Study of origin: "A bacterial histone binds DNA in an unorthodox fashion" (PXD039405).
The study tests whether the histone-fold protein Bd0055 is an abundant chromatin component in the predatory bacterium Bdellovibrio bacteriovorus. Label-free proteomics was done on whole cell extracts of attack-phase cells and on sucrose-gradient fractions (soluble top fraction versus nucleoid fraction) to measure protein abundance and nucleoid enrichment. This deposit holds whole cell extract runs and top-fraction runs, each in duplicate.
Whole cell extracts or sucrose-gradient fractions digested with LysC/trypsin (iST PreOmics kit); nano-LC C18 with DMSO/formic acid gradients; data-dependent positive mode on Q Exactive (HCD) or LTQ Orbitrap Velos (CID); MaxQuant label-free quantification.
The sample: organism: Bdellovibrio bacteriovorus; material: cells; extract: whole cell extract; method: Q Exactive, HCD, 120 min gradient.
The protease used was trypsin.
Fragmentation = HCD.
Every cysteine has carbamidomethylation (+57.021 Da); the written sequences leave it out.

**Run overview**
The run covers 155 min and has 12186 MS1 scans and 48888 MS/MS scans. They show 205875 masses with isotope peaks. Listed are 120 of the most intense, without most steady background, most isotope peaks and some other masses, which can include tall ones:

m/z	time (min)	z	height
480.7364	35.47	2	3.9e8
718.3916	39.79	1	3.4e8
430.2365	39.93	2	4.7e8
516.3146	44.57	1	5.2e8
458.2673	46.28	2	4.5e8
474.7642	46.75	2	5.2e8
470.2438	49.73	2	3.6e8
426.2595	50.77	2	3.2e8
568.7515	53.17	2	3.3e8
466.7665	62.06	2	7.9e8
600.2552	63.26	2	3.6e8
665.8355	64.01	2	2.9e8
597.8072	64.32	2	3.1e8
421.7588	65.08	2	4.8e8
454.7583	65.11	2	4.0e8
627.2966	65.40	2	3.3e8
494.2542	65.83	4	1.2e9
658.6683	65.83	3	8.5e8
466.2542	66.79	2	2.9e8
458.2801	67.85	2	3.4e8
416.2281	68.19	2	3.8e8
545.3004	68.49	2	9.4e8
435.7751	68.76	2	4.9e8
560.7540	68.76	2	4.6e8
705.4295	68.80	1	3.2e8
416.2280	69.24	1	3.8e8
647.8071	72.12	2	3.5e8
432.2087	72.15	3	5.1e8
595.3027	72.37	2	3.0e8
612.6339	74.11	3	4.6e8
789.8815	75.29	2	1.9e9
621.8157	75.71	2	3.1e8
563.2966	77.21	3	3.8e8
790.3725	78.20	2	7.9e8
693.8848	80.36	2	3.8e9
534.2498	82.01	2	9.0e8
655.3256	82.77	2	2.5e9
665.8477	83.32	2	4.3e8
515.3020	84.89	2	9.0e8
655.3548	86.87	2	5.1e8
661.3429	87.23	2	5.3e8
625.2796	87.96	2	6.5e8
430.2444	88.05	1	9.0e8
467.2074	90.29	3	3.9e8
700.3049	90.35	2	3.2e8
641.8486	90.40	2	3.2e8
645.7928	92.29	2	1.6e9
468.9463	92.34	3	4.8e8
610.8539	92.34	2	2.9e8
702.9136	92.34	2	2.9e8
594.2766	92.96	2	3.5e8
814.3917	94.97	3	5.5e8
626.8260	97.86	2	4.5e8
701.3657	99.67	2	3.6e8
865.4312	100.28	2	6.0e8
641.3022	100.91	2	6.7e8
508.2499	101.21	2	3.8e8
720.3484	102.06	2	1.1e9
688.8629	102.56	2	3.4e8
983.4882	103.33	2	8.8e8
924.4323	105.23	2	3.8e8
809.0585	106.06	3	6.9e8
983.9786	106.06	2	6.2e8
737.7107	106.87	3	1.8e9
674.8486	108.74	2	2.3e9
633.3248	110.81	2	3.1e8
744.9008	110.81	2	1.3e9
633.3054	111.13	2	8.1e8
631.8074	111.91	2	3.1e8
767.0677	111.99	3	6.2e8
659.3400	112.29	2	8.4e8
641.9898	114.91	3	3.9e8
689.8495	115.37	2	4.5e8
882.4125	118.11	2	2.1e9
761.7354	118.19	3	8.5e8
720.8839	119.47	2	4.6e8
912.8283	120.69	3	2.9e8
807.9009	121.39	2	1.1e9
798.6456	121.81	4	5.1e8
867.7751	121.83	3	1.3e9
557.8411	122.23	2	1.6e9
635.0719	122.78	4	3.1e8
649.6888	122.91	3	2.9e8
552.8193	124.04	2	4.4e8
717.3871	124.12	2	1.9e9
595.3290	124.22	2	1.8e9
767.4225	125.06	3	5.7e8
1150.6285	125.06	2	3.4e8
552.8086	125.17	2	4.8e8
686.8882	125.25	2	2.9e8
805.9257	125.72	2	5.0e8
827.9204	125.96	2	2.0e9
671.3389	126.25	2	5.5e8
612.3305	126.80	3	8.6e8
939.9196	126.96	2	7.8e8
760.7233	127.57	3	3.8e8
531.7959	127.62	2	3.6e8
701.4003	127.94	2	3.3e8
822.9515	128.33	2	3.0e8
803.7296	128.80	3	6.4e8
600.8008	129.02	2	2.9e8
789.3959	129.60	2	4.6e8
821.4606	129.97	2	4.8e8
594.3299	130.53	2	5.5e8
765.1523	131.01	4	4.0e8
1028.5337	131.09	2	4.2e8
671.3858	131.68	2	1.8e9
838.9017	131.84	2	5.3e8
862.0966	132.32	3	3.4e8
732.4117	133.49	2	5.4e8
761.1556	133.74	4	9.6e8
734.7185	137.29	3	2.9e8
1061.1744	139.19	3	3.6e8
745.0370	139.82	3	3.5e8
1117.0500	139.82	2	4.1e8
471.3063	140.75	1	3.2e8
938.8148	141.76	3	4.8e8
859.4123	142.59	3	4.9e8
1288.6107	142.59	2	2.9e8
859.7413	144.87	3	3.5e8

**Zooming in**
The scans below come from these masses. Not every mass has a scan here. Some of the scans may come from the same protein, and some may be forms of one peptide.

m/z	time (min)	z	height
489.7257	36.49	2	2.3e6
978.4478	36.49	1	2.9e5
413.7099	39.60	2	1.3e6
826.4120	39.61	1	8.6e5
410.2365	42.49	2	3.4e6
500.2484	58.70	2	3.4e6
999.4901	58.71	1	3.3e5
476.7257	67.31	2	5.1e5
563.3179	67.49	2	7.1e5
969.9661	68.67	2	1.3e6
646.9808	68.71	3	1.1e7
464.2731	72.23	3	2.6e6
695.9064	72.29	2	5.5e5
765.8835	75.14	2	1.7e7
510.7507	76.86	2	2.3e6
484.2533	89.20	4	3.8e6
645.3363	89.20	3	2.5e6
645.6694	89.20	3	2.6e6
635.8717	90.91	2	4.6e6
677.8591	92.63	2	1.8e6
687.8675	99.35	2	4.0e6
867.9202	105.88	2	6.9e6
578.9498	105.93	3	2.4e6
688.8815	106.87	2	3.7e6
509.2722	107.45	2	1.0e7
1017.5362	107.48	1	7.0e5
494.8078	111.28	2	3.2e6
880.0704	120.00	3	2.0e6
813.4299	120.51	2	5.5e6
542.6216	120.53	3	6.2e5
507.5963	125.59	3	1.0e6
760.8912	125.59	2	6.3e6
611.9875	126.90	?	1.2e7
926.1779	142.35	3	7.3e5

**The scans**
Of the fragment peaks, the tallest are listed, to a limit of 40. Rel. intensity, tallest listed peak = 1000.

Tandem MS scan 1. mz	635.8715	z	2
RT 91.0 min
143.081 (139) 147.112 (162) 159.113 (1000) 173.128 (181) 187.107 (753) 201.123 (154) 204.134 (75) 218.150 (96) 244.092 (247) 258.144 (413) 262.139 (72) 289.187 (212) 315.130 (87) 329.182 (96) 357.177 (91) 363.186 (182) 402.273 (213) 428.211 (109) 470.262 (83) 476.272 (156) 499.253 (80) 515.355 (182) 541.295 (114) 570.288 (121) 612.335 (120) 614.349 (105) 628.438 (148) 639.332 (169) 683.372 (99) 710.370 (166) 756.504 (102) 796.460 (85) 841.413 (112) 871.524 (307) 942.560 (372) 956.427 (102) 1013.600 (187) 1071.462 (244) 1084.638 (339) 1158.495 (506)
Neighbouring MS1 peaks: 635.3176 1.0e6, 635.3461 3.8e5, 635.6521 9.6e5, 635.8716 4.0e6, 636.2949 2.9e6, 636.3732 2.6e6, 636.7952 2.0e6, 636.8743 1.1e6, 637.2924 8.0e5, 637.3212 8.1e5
Interpretation: SVAAADQIIIAAK
Probability correct: 99%
Protein: CDP-diacylglycerol--glycerol-3-phosphate 3-phosphatidyltransferase (pgsA, Q6MLT8)
Fragment matches: 143.081: int(AA), 147.112: y1, 159.113: a2, 187.107: b2, 201.123: y2-NH3, 218.150: y2, 244.092: int(DQ), 258.144: b3, 289.187: y3, 315.130: int(ADQ), 329.182: b4, 357.177: int(DQI), 402.273: y4, 428.211: int(ADQI), 470.262: int(DQII), 515.355: y5, 628.438: y6, 756.504: y7, 871.524: y8, 942.560: y9, 1013.600: y10, 1084.638: y11

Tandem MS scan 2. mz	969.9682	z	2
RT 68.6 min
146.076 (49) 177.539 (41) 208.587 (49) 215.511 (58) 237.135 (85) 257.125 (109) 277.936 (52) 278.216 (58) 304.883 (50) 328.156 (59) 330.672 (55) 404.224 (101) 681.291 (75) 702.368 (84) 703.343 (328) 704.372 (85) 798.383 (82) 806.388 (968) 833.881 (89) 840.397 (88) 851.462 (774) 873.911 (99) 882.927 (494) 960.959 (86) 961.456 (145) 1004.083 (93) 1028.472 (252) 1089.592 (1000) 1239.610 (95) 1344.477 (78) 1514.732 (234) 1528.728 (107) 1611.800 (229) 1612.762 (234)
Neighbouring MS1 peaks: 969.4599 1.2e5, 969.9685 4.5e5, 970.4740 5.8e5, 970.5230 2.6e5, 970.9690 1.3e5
Interpretation: QGAAPPEFISTHPSDQTR
Probability correct: 99%
Protein: Peptidase M48 domain-containing protein (Bd2068, Q6MLE4)
Fragment matches: 257.125: b3, 328.156: b4, 404.224: y3, 703.343: y6, 798.383: b8, 806.388: y14^2, 840.397: y7, 873.911: b17-H2O^2, 882.927: b17^2, 960.959: parent-H2O^2, 961.456: parent-NH3^2, 1028.472: y9, 1514.732: y13, 1611.800: y14

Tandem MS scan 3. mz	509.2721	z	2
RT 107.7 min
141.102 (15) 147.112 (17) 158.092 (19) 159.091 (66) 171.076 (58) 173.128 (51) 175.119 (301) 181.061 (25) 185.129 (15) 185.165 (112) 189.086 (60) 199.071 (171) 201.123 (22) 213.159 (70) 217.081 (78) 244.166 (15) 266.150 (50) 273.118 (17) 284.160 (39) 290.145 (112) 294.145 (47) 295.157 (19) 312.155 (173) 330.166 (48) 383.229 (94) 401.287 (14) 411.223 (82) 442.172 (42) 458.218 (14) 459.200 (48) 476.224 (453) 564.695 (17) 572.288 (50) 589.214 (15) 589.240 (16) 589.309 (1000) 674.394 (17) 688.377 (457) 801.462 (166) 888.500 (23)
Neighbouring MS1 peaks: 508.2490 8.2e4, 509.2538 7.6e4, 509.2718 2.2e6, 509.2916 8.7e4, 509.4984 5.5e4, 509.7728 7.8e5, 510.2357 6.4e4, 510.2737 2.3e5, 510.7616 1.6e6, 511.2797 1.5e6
Interpretation: ESLVLWDR
Probability correct: 99%
Protein: Peptidase M48 domain-containing protein (Bd2068, Q6MLE4)
Fragment matches: 158.092: y1-NH3, 159.091: W immonium, 173.128: int(SL-CO), 175.119: y1, 185.165: int(LV-CO), 189.086: a2, 199.071: b2-H2O, 201.123: int(SL), 213.159: int(LV), 217.081: b2, 273.118: y2-NH3, 290.145: y2, 295.157: y4^2, 312.155: b3-H2O, 330.166: b3, 411.223: b4-H2O, 458.218: y3-H2O, 459.200: y3-NH3, 476.224: y3, 589.309: y4, 688.377: y5, 801.462: y6, 888.500: y7

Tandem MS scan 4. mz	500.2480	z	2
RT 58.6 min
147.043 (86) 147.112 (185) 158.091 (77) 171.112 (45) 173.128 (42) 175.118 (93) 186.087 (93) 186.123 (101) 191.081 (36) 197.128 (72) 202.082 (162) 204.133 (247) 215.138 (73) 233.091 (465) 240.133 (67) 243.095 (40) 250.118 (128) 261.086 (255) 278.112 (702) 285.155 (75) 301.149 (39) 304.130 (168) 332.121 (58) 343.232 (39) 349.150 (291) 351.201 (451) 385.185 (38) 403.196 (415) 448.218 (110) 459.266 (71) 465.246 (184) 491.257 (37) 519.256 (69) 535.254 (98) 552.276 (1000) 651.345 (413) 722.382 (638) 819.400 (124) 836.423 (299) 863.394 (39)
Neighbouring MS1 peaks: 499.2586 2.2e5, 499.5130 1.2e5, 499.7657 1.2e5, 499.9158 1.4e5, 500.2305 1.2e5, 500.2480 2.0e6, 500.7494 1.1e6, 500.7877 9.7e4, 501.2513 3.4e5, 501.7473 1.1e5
Interpretation: YNAVSNFGK
Probability correct: 99%
Protein: CDP-diacylglycerol--glycerol-3-phosphate 3-phosphatidyltransferase (pgsA, Q6MLT8)
Fragment matches: 147.112: y1, 158.091: int(NA-CO), 171.112: int(AV), 186.087: int(NA), 186.123: y2-H2O, 202.082: int(SN), 204.133: y2, 250.118: a2, 261.086: b2-NH3, 278.112: b2, 285.155: int(NAV), 301.149: int(VSN), 332.121: b3-NH3, 349.150: b3, 351.201: y3, 448.218: b4, 465.246: y4, 535.254: b5, 552.276: y5, 651.345: y6, 722.382: y7, 819.400: y8-NH3, 836.423: y8

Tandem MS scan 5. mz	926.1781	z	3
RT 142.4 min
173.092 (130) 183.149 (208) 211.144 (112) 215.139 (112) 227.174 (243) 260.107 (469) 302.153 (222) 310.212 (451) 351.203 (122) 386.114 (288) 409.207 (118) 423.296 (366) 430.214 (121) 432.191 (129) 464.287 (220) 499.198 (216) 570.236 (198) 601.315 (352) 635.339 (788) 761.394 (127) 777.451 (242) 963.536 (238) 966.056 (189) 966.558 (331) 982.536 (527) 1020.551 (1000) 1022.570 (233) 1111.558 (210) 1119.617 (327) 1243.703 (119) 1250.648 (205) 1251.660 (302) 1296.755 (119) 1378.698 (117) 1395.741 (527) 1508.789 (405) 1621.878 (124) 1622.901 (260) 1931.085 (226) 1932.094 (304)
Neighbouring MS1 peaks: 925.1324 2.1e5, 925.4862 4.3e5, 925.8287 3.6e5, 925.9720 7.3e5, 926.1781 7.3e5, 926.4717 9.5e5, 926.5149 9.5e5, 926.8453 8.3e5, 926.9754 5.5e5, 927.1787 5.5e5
Interpretation: TAMQMVAIPIVIIGNLEPHIPYLDK
Probability correct: 90%
Protein: CDP-diacylglycerol--glycerol-3-phosphate 3-phosphatidyltransferase (pgsA, Q6MLT8)
Fragment matches: 173.092: b2, 302.153: int(MVA), 310.212: int(PIV), 423.296: int(IPIV), 430.214: int(QMVA), 432.191: b4, 635.339: y5, 966.056: y17^2, 966.558: y17^2 iso1, 982.536: y8, 1111.558: y9, 1251.660: b12-NH3, 1378.698: y12-NH3, 1395.741: y12, 1508.789: y13, 1621.878: y14, 1931.085: y17, 1932.094: y17 iso1

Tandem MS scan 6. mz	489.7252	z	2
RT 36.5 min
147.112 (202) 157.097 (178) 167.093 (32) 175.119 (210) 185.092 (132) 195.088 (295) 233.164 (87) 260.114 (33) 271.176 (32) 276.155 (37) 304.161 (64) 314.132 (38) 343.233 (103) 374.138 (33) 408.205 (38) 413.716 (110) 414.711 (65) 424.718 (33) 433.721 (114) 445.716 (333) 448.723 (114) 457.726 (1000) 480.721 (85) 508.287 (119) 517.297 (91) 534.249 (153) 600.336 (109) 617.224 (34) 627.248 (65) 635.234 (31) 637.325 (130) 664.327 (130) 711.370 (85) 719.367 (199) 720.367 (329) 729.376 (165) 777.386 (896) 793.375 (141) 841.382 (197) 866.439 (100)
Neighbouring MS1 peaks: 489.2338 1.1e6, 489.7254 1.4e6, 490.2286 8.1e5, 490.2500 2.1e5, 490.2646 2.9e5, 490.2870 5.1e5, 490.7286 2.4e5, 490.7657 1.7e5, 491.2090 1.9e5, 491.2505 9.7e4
Interpretation: HGM(ox)EGYIR
Probability correct: 99%
Protein: Peptidase M48 domain-containing protein (Bd2068, Q6MLE4)
Fragment matches: 167.093: a2, 175.119: y1, 195.088: b2, 271.176: y2-NH3, 457.726: parent-CH4SO^2, 480.721: parent-H2O^2, 508.287: y4, 627.248: b6-CH4SO, 637.325: y5, 720.367: y6-CH4SO, 777.386: y7-CH4SO, 841.382: y7

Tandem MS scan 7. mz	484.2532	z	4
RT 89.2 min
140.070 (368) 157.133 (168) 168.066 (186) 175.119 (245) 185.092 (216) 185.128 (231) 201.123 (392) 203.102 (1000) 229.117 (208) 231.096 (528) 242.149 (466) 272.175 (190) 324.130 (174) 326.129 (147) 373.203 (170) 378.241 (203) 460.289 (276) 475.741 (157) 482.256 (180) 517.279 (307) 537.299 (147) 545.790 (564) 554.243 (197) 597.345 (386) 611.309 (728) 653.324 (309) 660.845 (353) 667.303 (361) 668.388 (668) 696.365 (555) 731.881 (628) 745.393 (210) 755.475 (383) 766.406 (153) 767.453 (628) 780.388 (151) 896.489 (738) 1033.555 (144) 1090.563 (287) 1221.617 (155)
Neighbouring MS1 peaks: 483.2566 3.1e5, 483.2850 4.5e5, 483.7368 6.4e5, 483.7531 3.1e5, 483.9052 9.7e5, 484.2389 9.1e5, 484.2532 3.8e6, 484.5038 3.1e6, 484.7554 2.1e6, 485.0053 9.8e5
Interpretation: TEGALAAVMGHEVAHATLR
Probability correct: 99%
Protein: Peptidase M48 domain-containing protein (Bd2068, Q6MLE4)
Fragment matches: 157.133: int(AL-CO), 175.119: y1, 185.128: int(AL), 201.123: int(EV-CO), 203.102: a2, 229.117: int(EV), 231.096: b2, 242.149: int(GAL), 324.130: int(GHE), 326.129: int(MGH), 460.289: y4, 517.279: y9^2, 545.790: y10^2, 597.345: y5, 611.309: y11^2, 660.845: y12^2, 668.388: y6, 696.365: y13^2, 731.881: y14^2, 767.453: y7, 896.489: y8, 1033.555: y9, 1090.563: y10, 1221.617: y11

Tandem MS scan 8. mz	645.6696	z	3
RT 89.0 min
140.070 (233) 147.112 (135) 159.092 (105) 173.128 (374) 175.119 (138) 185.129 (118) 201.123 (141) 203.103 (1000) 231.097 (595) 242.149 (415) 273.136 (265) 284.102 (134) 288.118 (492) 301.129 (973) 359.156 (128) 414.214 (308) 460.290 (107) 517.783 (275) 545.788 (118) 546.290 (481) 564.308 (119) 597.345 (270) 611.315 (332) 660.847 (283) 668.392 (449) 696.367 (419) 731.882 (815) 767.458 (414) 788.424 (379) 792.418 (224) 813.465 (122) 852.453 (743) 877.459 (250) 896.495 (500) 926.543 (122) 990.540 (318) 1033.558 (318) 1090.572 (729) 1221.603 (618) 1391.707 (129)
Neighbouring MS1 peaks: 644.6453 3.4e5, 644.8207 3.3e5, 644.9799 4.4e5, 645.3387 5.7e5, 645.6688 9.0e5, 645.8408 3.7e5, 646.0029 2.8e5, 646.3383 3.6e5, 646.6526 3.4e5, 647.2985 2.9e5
Interpretation: TEGALAAVMGHEVAHATLR as its M+1 isotope
Probability correct: 99%
Protein: Peptidase M48 domain-containing protein (Bd2068, Q6MLE4)
Fragment matches: 175.119: y1, 185.129: int(AL), 203.103: a2, 231.097: b2, 242.149: int(GAL), 288.118: b3, 359.156: b4, 460.290: y4, 545.788: y10^2, 546.290: y10^2 iso1, 597.345: y5, 611.315: y11^2, 660.847: y12^2, 668.392: y6, 696.367: y13^2, 731.882: y14^2, 767.458: y7, 788.424: y15^2, 852.453: y17^2, 896.495: y8, 1033.558: y9, 1090.572: y10, 1221.603: y11, 1391.707: y13

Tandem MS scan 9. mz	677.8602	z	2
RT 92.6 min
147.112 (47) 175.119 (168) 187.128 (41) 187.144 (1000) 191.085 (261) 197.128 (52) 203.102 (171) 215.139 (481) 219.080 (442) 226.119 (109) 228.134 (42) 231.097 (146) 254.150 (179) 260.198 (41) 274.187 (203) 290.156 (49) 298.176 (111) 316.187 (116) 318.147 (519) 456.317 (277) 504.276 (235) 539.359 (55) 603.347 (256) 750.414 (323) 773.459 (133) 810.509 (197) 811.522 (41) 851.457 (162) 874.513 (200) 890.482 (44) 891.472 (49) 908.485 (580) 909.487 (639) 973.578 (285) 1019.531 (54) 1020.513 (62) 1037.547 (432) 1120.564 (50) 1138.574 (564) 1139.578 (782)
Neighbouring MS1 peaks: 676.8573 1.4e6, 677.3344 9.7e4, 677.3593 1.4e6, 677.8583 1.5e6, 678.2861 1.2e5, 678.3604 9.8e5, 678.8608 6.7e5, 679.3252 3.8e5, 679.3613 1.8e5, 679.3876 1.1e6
Interpretation: M(ox)AVYTGIM(ox)PVLK
Probability correct: 99%
Protein: Peptidase M48 domain-containing protein (Bd2068, Q6MLE4)
Fragment matches: 147.112: y1, 191.085: a2, 219.080: b2, 254.150: b3-CH4SO, 260.198: y2, 290.156: a3, 318.147: b3, 456.317: y4, 539.359: y5-CH4SO, 603.347: y5, 773.459: y7, 810.509: y8-CH4SO, 874.513: y8

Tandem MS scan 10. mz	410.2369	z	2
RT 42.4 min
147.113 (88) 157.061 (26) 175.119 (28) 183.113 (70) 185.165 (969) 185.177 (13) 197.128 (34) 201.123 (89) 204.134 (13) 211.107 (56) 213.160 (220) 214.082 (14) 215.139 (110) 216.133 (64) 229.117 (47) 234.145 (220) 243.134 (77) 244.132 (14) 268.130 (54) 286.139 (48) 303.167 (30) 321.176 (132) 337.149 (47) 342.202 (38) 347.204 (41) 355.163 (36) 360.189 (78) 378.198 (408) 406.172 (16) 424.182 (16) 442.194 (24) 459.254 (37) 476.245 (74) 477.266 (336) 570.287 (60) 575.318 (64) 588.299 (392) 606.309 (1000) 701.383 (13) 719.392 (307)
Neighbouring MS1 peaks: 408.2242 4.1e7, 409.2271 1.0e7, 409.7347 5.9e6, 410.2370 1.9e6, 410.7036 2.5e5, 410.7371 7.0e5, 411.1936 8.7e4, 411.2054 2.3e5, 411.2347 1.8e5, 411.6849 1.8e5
Interpretation: not identified

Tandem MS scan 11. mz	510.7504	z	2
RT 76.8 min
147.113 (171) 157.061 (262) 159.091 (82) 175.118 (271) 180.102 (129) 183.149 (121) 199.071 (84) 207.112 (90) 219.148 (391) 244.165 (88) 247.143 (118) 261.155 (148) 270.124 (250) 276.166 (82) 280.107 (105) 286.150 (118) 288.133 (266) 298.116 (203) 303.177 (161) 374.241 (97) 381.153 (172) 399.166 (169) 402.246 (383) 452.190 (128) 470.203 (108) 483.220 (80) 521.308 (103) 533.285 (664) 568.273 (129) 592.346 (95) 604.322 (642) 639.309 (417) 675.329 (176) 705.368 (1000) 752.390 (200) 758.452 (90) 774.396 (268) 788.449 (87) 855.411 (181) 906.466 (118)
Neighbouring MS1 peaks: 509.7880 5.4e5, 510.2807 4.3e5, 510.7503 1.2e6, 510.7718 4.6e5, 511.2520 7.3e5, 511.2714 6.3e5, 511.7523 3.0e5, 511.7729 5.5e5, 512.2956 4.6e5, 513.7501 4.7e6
Interpretation: EWTAMVQR
Probability correct: 99%
Protein: Peptidase M48 domain-containing protein (Bd2068, Q6MLE4)
Fragment matches: 159.091: W immonium, 175.118: y1, 286.150: y2-NH3, 288.133: a2, 298.116: b2-H2O, 303.177: y2, 399.166: b3-H2O, 402.246: y3, 470.203: b4-H2O, 533.285: y4, 604.322: y5, 705.368: y6
Further peaks fit a co-eluting peptide: LGPLAYETR, 2+, precursor 510.28. Ions: 276.166: y2, 568.273: y4, 639.309: y5, 752.390: y6, 906.466: y8

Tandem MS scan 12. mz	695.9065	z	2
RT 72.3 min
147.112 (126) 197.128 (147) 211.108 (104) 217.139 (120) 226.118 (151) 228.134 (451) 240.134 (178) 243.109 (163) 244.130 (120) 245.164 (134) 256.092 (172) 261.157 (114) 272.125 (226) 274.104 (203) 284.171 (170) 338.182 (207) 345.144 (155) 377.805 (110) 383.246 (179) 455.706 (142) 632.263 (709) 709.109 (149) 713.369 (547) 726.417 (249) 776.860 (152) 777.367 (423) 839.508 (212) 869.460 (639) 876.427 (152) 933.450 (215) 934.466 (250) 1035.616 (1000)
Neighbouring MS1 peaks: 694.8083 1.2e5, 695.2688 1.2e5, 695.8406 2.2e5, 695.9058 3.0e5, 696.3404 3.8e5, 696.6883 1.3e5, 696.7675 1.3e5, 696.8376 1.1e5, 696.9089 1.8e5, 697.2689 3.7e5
Interpretation: LNQPVIITEVHK
Probability correct: 99%
Protein: Uncharacterized protein (Bd2496, Q6MKB0)
Fragment matches: 147.112: y1, 211.108: b2-NH3, 228.134: b2, 284.171: y2, 338.182: b3-H2O, 383.246: y3, 726.417: y6, 839.508: y7, 1035.616: y9

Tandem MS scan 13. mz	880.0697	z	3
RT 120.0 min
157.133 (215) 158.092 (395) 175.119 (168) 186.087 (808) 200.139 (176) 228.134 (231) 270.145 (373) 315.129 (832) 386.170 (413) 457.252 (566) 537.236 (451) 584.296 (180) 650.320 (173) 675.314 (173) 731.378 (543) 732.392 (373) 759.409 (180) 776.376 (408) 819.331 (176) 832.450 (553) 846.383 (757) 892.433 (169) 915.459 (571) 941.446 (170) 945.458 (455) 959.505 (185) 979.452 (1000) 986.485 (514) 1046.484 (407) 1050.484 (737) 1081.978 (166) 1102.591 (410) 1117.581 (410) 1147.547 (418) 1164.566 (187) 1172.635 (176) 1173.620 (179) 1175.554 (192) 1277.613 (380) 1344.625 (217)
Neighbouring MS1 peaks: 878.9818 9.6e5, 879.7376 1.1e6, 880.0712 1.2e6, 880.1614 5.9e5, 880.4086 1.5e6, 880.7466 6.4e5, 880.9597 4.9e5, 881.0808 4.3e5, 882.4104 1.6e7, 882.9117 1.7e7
Interpretation: no peptide assigned

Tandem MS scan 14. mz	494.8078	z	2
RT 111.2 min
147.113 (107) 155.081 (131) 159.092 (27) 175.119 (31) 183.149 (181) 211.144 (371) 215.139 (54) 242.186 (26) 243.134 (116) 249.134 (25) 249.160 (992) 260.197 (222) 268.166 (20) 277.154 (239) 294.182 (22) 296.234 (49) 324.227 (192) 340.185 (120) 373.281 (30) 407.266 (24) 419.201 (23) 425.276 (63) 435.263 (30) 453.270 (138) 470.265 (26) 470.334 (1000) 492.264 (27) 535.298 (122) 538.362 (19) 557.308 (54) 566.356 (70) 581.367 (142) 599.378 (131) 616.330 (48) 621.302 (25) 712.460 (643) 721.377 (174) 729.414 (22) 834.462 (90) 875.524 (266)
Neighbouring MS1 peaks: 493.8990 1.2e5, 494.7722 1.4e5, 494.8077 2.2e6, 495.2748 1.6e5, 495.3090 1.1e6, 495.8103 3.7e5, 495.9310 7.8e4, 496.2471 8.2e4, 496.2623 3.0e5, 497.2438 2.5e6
Interpretation: LYLEPLIK
Probability correct: 99%
Protein: Uncharacterized protein (Bd2496, Q6MKB0)
Fragment matches: 147.113: y1, 183.149: int(PL-CO), 211.144: int(PL), 215.139: int(LE-CO), 242.186: y2-H2O, 243.134: int(LE), 249.160: a2, 260.197: y2, 277.154: b2, 324.227: int(PLI), 340.185: int(LEP), 373.281: y3, 453.270: int(LEPL), 470.334: y4, 581.367: y5-H2O, 599.378: y5, 616.330: b5, 712.460: y6, 729.414: b6, 875.524: y7

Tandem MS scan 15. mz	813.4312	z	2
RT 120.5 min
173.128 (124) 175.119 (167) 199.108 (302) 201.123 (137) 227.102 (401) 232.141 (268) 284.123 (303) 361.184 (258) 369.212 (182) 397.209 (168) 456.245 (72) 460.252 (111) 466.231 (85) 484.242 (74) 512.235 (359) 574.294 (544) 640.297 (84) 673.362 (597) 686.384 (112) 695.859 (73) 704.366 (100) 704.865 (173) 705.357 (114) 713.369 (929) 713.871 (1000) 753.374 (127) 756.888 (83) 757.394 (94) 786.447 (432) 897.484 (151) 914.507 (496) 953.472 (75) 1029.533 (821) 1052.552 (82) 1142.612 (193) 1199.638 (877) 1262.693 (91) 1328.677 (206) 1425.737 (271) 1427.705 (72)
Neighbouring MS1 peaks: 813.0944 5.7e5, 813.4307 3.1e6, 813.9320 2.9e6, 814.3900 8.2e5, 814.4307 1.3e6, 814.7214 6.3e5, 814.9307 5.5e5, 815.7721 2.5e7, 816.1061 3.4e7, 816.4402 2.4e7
Interpretation: ISPEGLDQLVNVEGR
Probability correct: 99%
Protein: Uncharacterized protein (Bd2496, Q6MKB0)
Fragment matches: 173.128: a2, 175.119: y1, 199.108: int(PE-CO), 201.123: b2, 227.102: int(PE), 232.141: y2, 284.123: int(PEG), 361.184: y3, 397.209: int(PEGL), 456.245: a5, 460.252: y4, 466.231: b5-H2O, 484.242: b5, 512.235: int(PEGLD), 574.294: y5, 640.297: int(PEGLDQ), 673.362: y6, 704.366: y13-H2O^2, 704.865: y13-NH3^2, 713.369: y13^2, 713.871: y13^2 iso1, 756.888: y14^2, 757.394: y14^2 iso1, 786.447: y7, 897.484: y8-NH3, 914.507: y8, 1029.533: y9, 1052.552: b10, 1142.612: y10, 1199.638: y11, 1328.677: y12, 1425.737: y13

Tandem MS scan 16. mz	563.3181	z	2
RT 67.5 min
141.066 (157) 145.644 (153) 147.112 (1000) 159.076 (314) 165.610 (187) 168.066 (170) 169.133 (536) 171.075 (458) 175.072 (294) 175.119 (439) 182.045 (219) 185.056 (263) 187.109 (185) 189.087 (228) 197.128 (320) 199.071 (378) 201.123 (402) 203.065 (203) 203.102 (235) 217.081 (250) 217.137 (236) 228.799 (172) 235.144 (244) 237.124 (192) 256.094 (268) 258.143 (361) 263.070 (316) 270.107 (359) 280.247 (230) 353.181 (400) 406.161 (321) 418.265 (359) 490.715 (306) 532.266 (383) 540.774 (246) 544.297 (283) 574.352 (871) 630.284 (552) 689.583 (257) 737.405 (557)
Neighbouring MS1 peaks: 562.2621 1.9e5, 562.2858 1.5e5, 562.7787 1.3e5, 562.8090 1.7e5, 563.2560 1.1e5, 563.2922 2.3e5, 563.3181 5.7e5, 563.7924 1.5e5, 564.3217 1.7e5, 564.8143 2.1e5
Interpretation: unassigned

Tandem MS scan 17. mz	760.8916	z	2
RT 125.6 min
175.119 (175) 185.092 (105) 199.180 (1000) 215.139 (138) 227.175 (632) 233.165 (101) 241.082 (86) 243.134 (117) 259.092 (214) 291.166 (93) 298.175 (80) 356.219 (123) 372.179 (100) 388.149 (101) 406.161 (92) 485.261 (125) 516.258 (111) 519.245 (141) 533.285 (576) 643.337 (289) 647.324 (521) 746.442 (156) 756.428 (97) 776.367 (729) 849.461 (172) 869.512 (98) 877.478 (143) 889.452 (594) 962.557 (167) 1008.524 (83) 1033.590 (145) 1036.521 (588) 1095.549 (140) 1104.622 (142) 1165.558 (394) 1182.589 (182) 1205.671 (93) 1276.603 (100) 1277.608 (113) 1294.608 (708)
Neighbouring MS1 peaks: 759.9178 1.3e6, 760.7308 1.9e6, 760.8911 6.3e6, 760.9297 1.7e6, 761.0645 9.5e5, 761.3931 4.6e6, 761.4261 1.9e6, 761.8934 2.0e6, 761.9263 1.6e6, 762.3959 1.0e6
Interpretation: LIEEFLENPNFR
Probability correct: 99%
Protein: 23S rRNA methyltransferase (Bd1632, Q6MMJ6)
Fragment matches: 175.119: y1, 199.180: a2, 215.139: int(IE-CO), 227.175: b2, 241.082: int(EE-H2O), 243.134: int(IE), 259.092: int(EE), 356.219: b3, 372.179: int(IEE), 388.149: int(EEF-H2O), 406.161: int(EEF), 485.261: b4, 516.258: y4-NH3, 519.245: int(IEEF), 533.285: y4, 647.324: y5, 776.367: y6, 889.452: y7, 1036.521: y8, 1165.558: y9, 1276.603: y10-H2O, 1277.608: y10-H2O iso1, 1294.608: y10
Further peaks fit a co-eluting peptide: ILLSSMMGSAITAVK, 2+, precursor 761.43. Ions: 746.442: y8, 877.478: y9, 1008.524: y10, 1095.549: y11, 1182.589: y12

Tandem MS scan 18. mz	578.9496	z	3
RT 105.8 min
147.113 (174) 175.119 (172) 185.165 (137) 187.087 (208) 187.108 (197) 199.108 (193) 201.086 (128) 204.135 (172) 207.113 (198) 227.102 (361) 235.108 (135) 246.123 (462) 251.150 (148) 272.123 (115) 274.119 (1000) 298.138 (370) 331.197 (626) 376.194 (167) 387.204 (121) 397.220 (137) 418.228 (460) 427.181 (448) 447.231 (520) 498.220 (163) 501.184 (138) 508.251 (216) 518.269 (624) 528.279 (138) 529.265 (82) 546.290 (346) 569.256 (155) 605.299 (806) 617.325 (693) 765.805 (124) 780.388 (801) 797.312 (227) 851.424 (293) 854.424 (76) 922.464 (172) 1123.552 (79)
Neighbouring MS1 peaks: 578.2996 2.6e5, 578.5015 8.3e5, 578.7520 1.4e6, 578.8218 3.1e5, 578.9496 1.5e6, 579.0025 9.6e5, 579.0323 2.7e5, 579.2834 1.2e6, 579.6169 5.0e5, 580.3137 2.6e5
Interpretation: SWLPEAEAAYAQSPSK
Probability correct: 99%
Protein: Peptidase M48 domain-containing protein (Bd2068, Q6MLE4)
Fragment matches: 147.113: y1, 199.108: int(PE-CO), 201.086: int(EA), 207.113: int(AY-CO), 227.102: int(PE), 235.108: int(AY), 246.123: a2, 272.123: int(AEA), 274.119: b2, 298.138: int(PEA), 331.197: y3, 387.204: b3, 397.220: int(WLP), 418.228: y4, 427.181: int(PEAE), 498.220: int(PEAEA), 528.279: y5-H2O, 529.265: y5-NH3, 546.290: y5, 569.256: int(PEAEAA), 617.325: y6, 780.388: y7, 851.424: y8, 922.464: y9

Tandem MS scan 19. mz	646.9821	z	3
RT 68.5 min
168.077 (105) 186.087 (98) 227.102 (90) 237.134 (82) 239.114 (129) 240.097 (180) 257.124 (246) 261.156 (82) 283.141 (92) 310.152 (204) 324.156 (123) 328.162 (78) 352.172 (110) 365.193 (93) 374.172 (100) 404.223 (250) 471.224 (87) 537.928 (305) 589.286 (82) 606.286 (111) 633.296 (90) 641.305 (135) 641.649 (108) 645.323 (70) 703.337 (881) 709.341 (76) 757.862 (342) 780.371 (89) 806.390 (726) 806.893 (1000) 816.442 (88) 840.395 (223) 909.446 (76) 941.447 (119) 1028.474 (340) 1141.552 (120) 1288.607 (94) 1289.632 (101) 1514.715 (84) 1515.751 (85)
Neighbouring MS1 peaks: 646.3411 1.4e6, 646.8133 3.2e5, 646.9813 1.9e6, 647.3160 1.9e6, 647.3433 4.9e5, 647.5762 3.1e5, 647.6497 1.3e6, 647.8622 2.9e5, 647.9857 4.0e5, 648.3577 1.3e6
The same neutral mass as scan 2, in a different charge state and at about the same time. Recurring here: scan 2's b3, b4, y3, y6, y7, y9, y13 and y14^2.
Interpretation: QGAAPPEFISTHPSDQTR
Probability correct: 99%
Protein: Peptidase M48 domain-containing protein (Bd2068, Q6MLE4)
Fragment matches: 168.077: b2-H2O, 186.087: b2, 227.102: int(PE), 239.114: b3-H2O, 240.097: b3-NH3, 257.124: b3, 310.152: b4-H2O, 324.156: int(PPE), 328.162: b4, 352.172: y6^2, 374.172: int(PEF), 404.223: y3, 471.224: y8^2, 606.286: y5, 633.296: b7-H2O, 641.305: parent-NH3^3, 703.337: y6, 709.341: y12^2, 757.862: y13^2, 780.371: b8-H2O, 806.390: y14^2, 806.893: y14^2 iso1, 840.395: y7, 941.447: y8, 1028.474: y9, 1141.552: y10, 1514.715: y13

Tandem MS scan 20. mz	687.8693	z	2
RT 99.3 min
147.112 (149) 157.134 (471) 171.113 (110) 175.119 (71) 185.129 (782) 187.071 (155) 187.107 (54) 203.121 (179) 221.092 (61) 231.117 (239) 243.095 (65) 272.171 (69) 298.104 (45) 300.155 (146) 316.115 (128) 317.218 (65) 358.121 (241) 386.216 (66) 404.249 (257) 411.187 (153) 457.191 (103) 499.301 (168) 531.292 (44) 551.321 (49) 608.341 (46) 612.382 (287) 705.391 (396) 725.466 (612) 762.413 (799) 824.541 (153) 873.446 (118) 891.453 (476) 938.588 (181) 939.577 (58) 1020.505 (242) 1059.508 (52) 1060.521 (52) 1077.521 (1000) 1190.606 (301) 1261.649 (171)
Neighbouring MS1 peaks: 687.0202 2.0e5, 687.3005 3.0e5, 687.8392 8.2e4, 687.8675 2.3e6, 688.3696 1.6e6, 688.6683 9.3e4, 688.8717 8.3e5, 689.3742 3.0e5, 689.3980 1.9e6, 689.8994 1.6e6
Interpretation: IALGEEGPGFSGIK
Probability correct: 98%
Protein: 23S rRNA methyltransferase (Bd1632, Q6MMJ6)
Fragment matches: 147.112: y1, 157.134: a2, 171.113: int(LG), 185.129: b2, 187.071: int(GE), 298.104: int(GEE-H2O), 300.155: int(LGE), 316.115: int(GEE), 317.218: y3, 404.249: y4, 551.321: y5, 608.341: y6, 705.391: y7, 762.413: y8, 873.446: y9-H2O, 891.453: y9, 1020.505: y10, 1059.508: y11-H2O, 1060.521: y11-H2O iso1, 1077.521: y11, 1190.606: y12, 1261.649: y13

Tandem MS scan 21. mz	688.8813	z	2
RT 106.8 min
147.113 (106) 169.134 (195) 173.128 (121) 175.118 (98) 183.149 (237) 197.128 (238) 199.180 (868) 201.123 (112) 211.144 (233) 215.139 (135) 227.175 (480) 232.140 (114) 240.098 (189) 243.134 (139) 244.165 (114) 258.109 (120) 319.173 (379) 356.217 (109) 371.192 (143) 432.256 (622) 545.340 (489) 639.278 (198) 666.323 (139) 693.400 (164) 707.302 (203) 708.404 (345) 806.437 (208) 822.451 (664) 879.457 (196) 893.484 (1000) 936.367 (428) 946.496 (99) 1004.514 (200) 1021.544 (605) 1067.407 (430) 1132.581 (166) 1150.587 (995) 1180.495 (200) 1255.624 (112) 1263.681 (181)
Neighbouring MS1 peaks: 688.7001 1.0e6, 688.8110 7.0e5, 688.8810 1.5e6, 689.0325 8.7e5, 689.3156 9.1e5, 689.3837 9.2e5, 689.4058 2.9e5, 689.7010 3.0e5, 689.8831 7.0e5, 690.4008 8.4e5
Interpretation: ILEQANYILSGR
Probability correct: 99%
Protein: Uncharacterized protein (Bd2496, Q6MKB0)
Fragment matches: 173.128: int(LS-CO), 175.118: y1, 199.180: a2, 201.123: int(LS), 215.139: int(LE-CO), 227.175: b2, 232.140: y2, 240.098: int(EQ-H2O), 243.134: int(LE), 258.109: int(EQ), 319.173: y3, 356.217: b3, 371.192: int(LEQ), 432.256: y4, 545.340: y5, 708.404: y6, 822.451: y7, 893.484: y8, 1004.514: y9-NH3, 1021.544: y9, 1132.581: y10-H2O, 1150.587: y10

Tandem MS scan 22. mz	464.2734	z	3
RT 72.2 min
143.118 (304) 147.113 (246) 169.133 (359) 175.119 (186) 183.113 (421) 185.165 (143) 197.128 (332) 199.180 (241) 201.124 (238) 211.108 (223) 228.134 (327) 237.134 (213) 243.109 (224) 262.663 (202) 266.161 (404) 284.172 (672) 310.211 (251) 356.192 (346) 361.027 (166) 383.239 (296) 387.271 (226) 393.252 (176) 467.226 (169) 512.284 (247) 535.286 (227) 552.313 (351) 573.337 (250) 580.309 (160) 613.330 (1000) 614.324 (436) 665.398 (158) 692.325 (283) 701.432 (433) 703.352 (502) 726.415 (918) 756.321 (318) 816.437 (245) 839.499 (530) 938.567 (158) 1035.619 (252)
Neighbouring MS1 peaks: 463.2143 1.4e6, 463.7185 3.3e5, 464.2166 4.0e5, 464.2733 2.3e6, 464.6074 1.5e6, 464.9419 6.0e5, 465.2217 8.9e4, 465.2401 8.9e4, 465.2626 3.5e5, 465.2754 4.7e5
The same neutral mass as scan 12, in a different charge state and at about the same time. Shared peaks include scan 12's b2, y1, y2, y3, y6, y7 and y9.
Interpretation: LNQPVIITEVHK
Probability correct: 99%
Protein: Uncharacterized protein (Bd2496, Q6MKB0)
Fragment matches: 147.113: y1, 169.133: int(PV-CO), 197.128: int(PV), 211.108: b2-NH3, 228.134: b2, 237.134: int(VH), 243.109: int(NQ), 266.161: y2-H2O, 284.172: y2, 310.211: int(PVI), 356.192: b3, 383.239: y3, 467.226: int(TEVH), 512.284: y4, 535.286: b5-NH3, 552.313: b5, 573.337: y10-H2O^2, 613.330: y5, 665.398: b6, 726.415: y6, 839.499: y7, 938.567: y8, 1035.619: y9

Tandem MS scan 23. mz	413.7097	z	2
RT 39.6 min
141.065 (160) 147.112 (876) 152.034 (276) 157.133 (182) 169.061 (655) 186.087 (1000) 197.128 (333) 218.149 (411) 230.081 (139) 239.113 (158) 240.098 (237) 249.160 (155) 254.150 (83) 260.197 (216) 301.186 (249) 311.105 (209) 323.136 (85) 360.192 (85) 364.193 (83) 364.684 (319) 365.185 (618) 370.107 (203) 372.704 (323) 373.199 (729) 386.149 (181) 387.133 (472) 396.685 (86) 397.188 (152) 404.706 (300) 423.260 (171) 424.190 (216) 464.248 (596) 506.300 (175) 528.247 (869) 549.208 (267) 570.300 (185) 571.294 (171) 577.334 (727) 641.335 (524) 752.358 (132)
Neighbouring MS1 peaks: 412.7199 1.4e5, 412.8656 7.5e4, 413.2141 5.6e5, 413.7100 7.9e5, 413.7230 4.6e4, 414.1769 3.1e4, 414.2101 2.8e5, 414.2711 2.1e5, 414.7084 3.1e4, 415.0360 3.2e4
Interpretation: GQIYM(ox)AK
Probability correct: 99%
Protein: Peptidase M48 domain-containing protein (Bd2068, Q6MLE4)
Fragment matches: 147.112: y1, 169.061: b2-NH3, 186.087: b2, 218.149: y2, 301.186: y3-CH4SO, 311.105: int(YM(ox)), 365.185: y3, 404.706: parent-H2O^2, 424.190: int(IYM(ox)), 464.248: y4-CH4SO, 528.247: y4, 577.334: y5-CH4SO, 641.335: y5, 752.358: y6-NH3

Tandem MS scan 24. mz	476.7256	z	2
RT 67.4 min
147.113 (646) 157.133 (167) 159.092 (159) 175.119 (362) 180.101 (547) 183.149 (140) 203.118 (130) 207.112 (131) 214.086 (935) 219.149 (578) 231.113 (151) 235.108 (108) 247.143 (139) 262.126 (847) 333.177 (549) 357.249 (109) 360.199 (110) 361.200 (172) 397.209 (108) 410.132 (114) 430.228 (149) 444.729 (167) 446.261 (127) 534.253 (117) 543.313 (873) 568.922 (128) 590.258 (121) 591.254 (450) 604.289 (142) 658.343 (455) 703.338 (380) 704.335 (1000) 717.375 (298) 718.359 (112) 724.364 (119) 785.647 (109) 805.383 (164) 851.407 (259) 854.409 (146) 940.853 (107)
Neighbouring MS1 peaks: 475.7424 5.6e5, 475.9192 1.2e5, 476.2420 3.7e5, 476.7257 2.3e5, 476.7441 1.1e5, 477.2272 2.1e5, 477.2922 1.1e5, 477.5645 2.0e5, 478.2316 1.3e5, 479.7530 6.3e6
Interpretation: FM(ox)DPIADK
Probability correct: 99%
Protein: CDP-diacylglycerol--glycerol-3-phosphate 3-phosphatidyltransferase (pgsA, Q6MLT8)
Fragment matches: 147.113: y1, 231.113: b2-CH4SO, 333.177: y3, 397.209: int(DPIA), 444.729: parent-CH4SO^2, 446.261: y4, 543.313: y5, 658.343: y6, 805.383: y7

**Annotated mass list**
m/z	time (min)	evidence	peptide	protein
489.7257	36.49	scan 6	HGM(ox)EGYIR	Peptidase M48 domain-containing protein (Q6MLE4)
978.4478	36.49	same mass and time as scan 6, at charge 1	HGM(ox)EGYIR	Peptidase M48 domain-containing protein (Q6MLE4)
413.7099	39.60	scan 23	GQIYM(ox)AK	Peptidase M48 domain-containing protein (Q6MLE4)
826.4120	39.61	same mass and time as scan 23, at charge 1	GQIYM(ox)AK	Peptidase M48 domain-containing protein (Q6MLE4)
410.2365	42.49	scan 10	unlabelled	-
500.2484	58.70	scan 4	YNAVSNFGK	pgsA
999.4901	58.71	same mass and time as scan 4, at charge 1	YNAVSNFGK	pgsA
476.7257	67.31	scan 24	FM(ox)DPIADK	pgsA
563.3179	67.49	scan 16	unlabelled	-
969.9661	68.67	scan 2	QGAAPPEFISTHPSDQTR	Peptidase M48 domain-containing protein (Q6MLE4)
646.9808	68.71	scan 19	QGAAPPEFISTHPSDQTR	Peptidase M48 domain-containing protein (Q6MLE4)
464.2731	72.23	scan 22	LNQPVIITEVHK	Uncharacterized protein (Q6MKB0)
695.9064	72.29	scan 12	LNQPVIITEVHK	Uncharacterized protein (Q6MKB0)
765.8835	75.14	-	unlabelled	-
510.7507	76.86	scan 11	EWTAMVQR	Peptidase M48 domain-containing protein (Q6MLE4)
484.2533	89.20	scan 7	TEGALAAVMGHEVAHATLR	Peptidase M48 domain-containing protein (Q6MLE4)
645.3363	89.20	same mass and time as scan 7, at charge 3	TEGALAAVMGHEVAHATLR	Peptidase M48 domain-containing protein (Q6MLE4)
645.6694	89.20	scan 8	TEGALAAVMGHEVAHATLR as its M+1 isotope	Peptidase M48 domain-containing protein (Q6MLE4)
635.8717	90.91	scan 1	SVAAADQIIIAAK	pgsA
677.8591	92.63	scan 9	M(ox)AVYTGIM(ox)PVLK	Peptidase M48 domain-containing protein (Q6MLE4)
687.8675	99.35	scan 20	IALGEEGPGFSGIK	23S rRNA methyltransferase (Q6MMJ6)
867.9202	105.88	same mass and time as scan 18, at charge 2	SWLPEAEAAYAQSPSK	Peptidase M48 domain-containing protein (Q6MLE4)
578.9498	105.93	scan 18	SWLPEAEAAYAQSPSK	Peptidase M48 domain-containing protein (Q6MLE4)
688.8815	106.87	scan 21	ILEQANYILSGR	Uncharacterized protein (Q6MKB0)
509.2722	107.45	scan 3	ESLVLWDR	Peptidase M48 domain-containing protein (Q6MLE4)
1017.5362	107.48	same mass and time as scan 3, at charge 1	ESLVLWDR	Peptidase M48 domain-containing protein (Q6MLE4)
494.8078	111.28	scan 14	LYLEPLIK	Uncharacterized protein (Q6MKB0)
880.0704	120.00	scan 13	unlabelled	-
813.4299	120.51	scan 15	ISPEGLDQLVNVEGR	Uncharacterized protein (Q6MKB0)
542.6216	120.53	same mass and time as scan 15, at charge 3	ISPEGLDQLVNVEGR	Uncharacterized protein (Q6MKB0)
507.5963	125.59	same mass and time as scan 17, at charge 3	LIEEFLENPNFR	23S rRNA methyltransferase (Q6MMJ6)
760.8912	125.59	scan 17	LIEEFLENPNFR	23S rRNA methyltransferase (Q6MMJ6)
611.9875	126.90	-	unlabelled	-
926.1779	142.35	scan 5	TAMQMVAIPIVIIGNLEPHIPYLDK	pgsA

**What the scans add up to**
- Scans 1, 4, 5 and 24: 4 peptides of CDP-diacylglycerol--glycerol-3-phosphate 3-phosphatidyltransferase (pgsA, Q6MLT8). These scans cover residues 61-77, 113-125 and 132-156 of its 186 residues.
- Scans 2, 3, 6, 7, 8, 9, 11, 18, 19 and 23: 8 peptides of Peptidase M48 domain-containing protein (Bd2068, Q6MLE4). These scans cover residues 64-71, 106-144, 206-212, 219-226, 232-249 and 255-270 of its 278 residues.
- Scans 12, 14, 15, 21 and 22: 4 peptides of Uncharacterized protein (Bd2496, Q6MKB0). These scans cover residues 116-130, 178-201 and 218-225 of its 247 residues.
- Scans 17 and 20: 2 peptides of 23S rRNA methyltransferase (Bd1632, Q6MMJ6). These scans cover residues 37-48 and 205-218 of its 251 residues.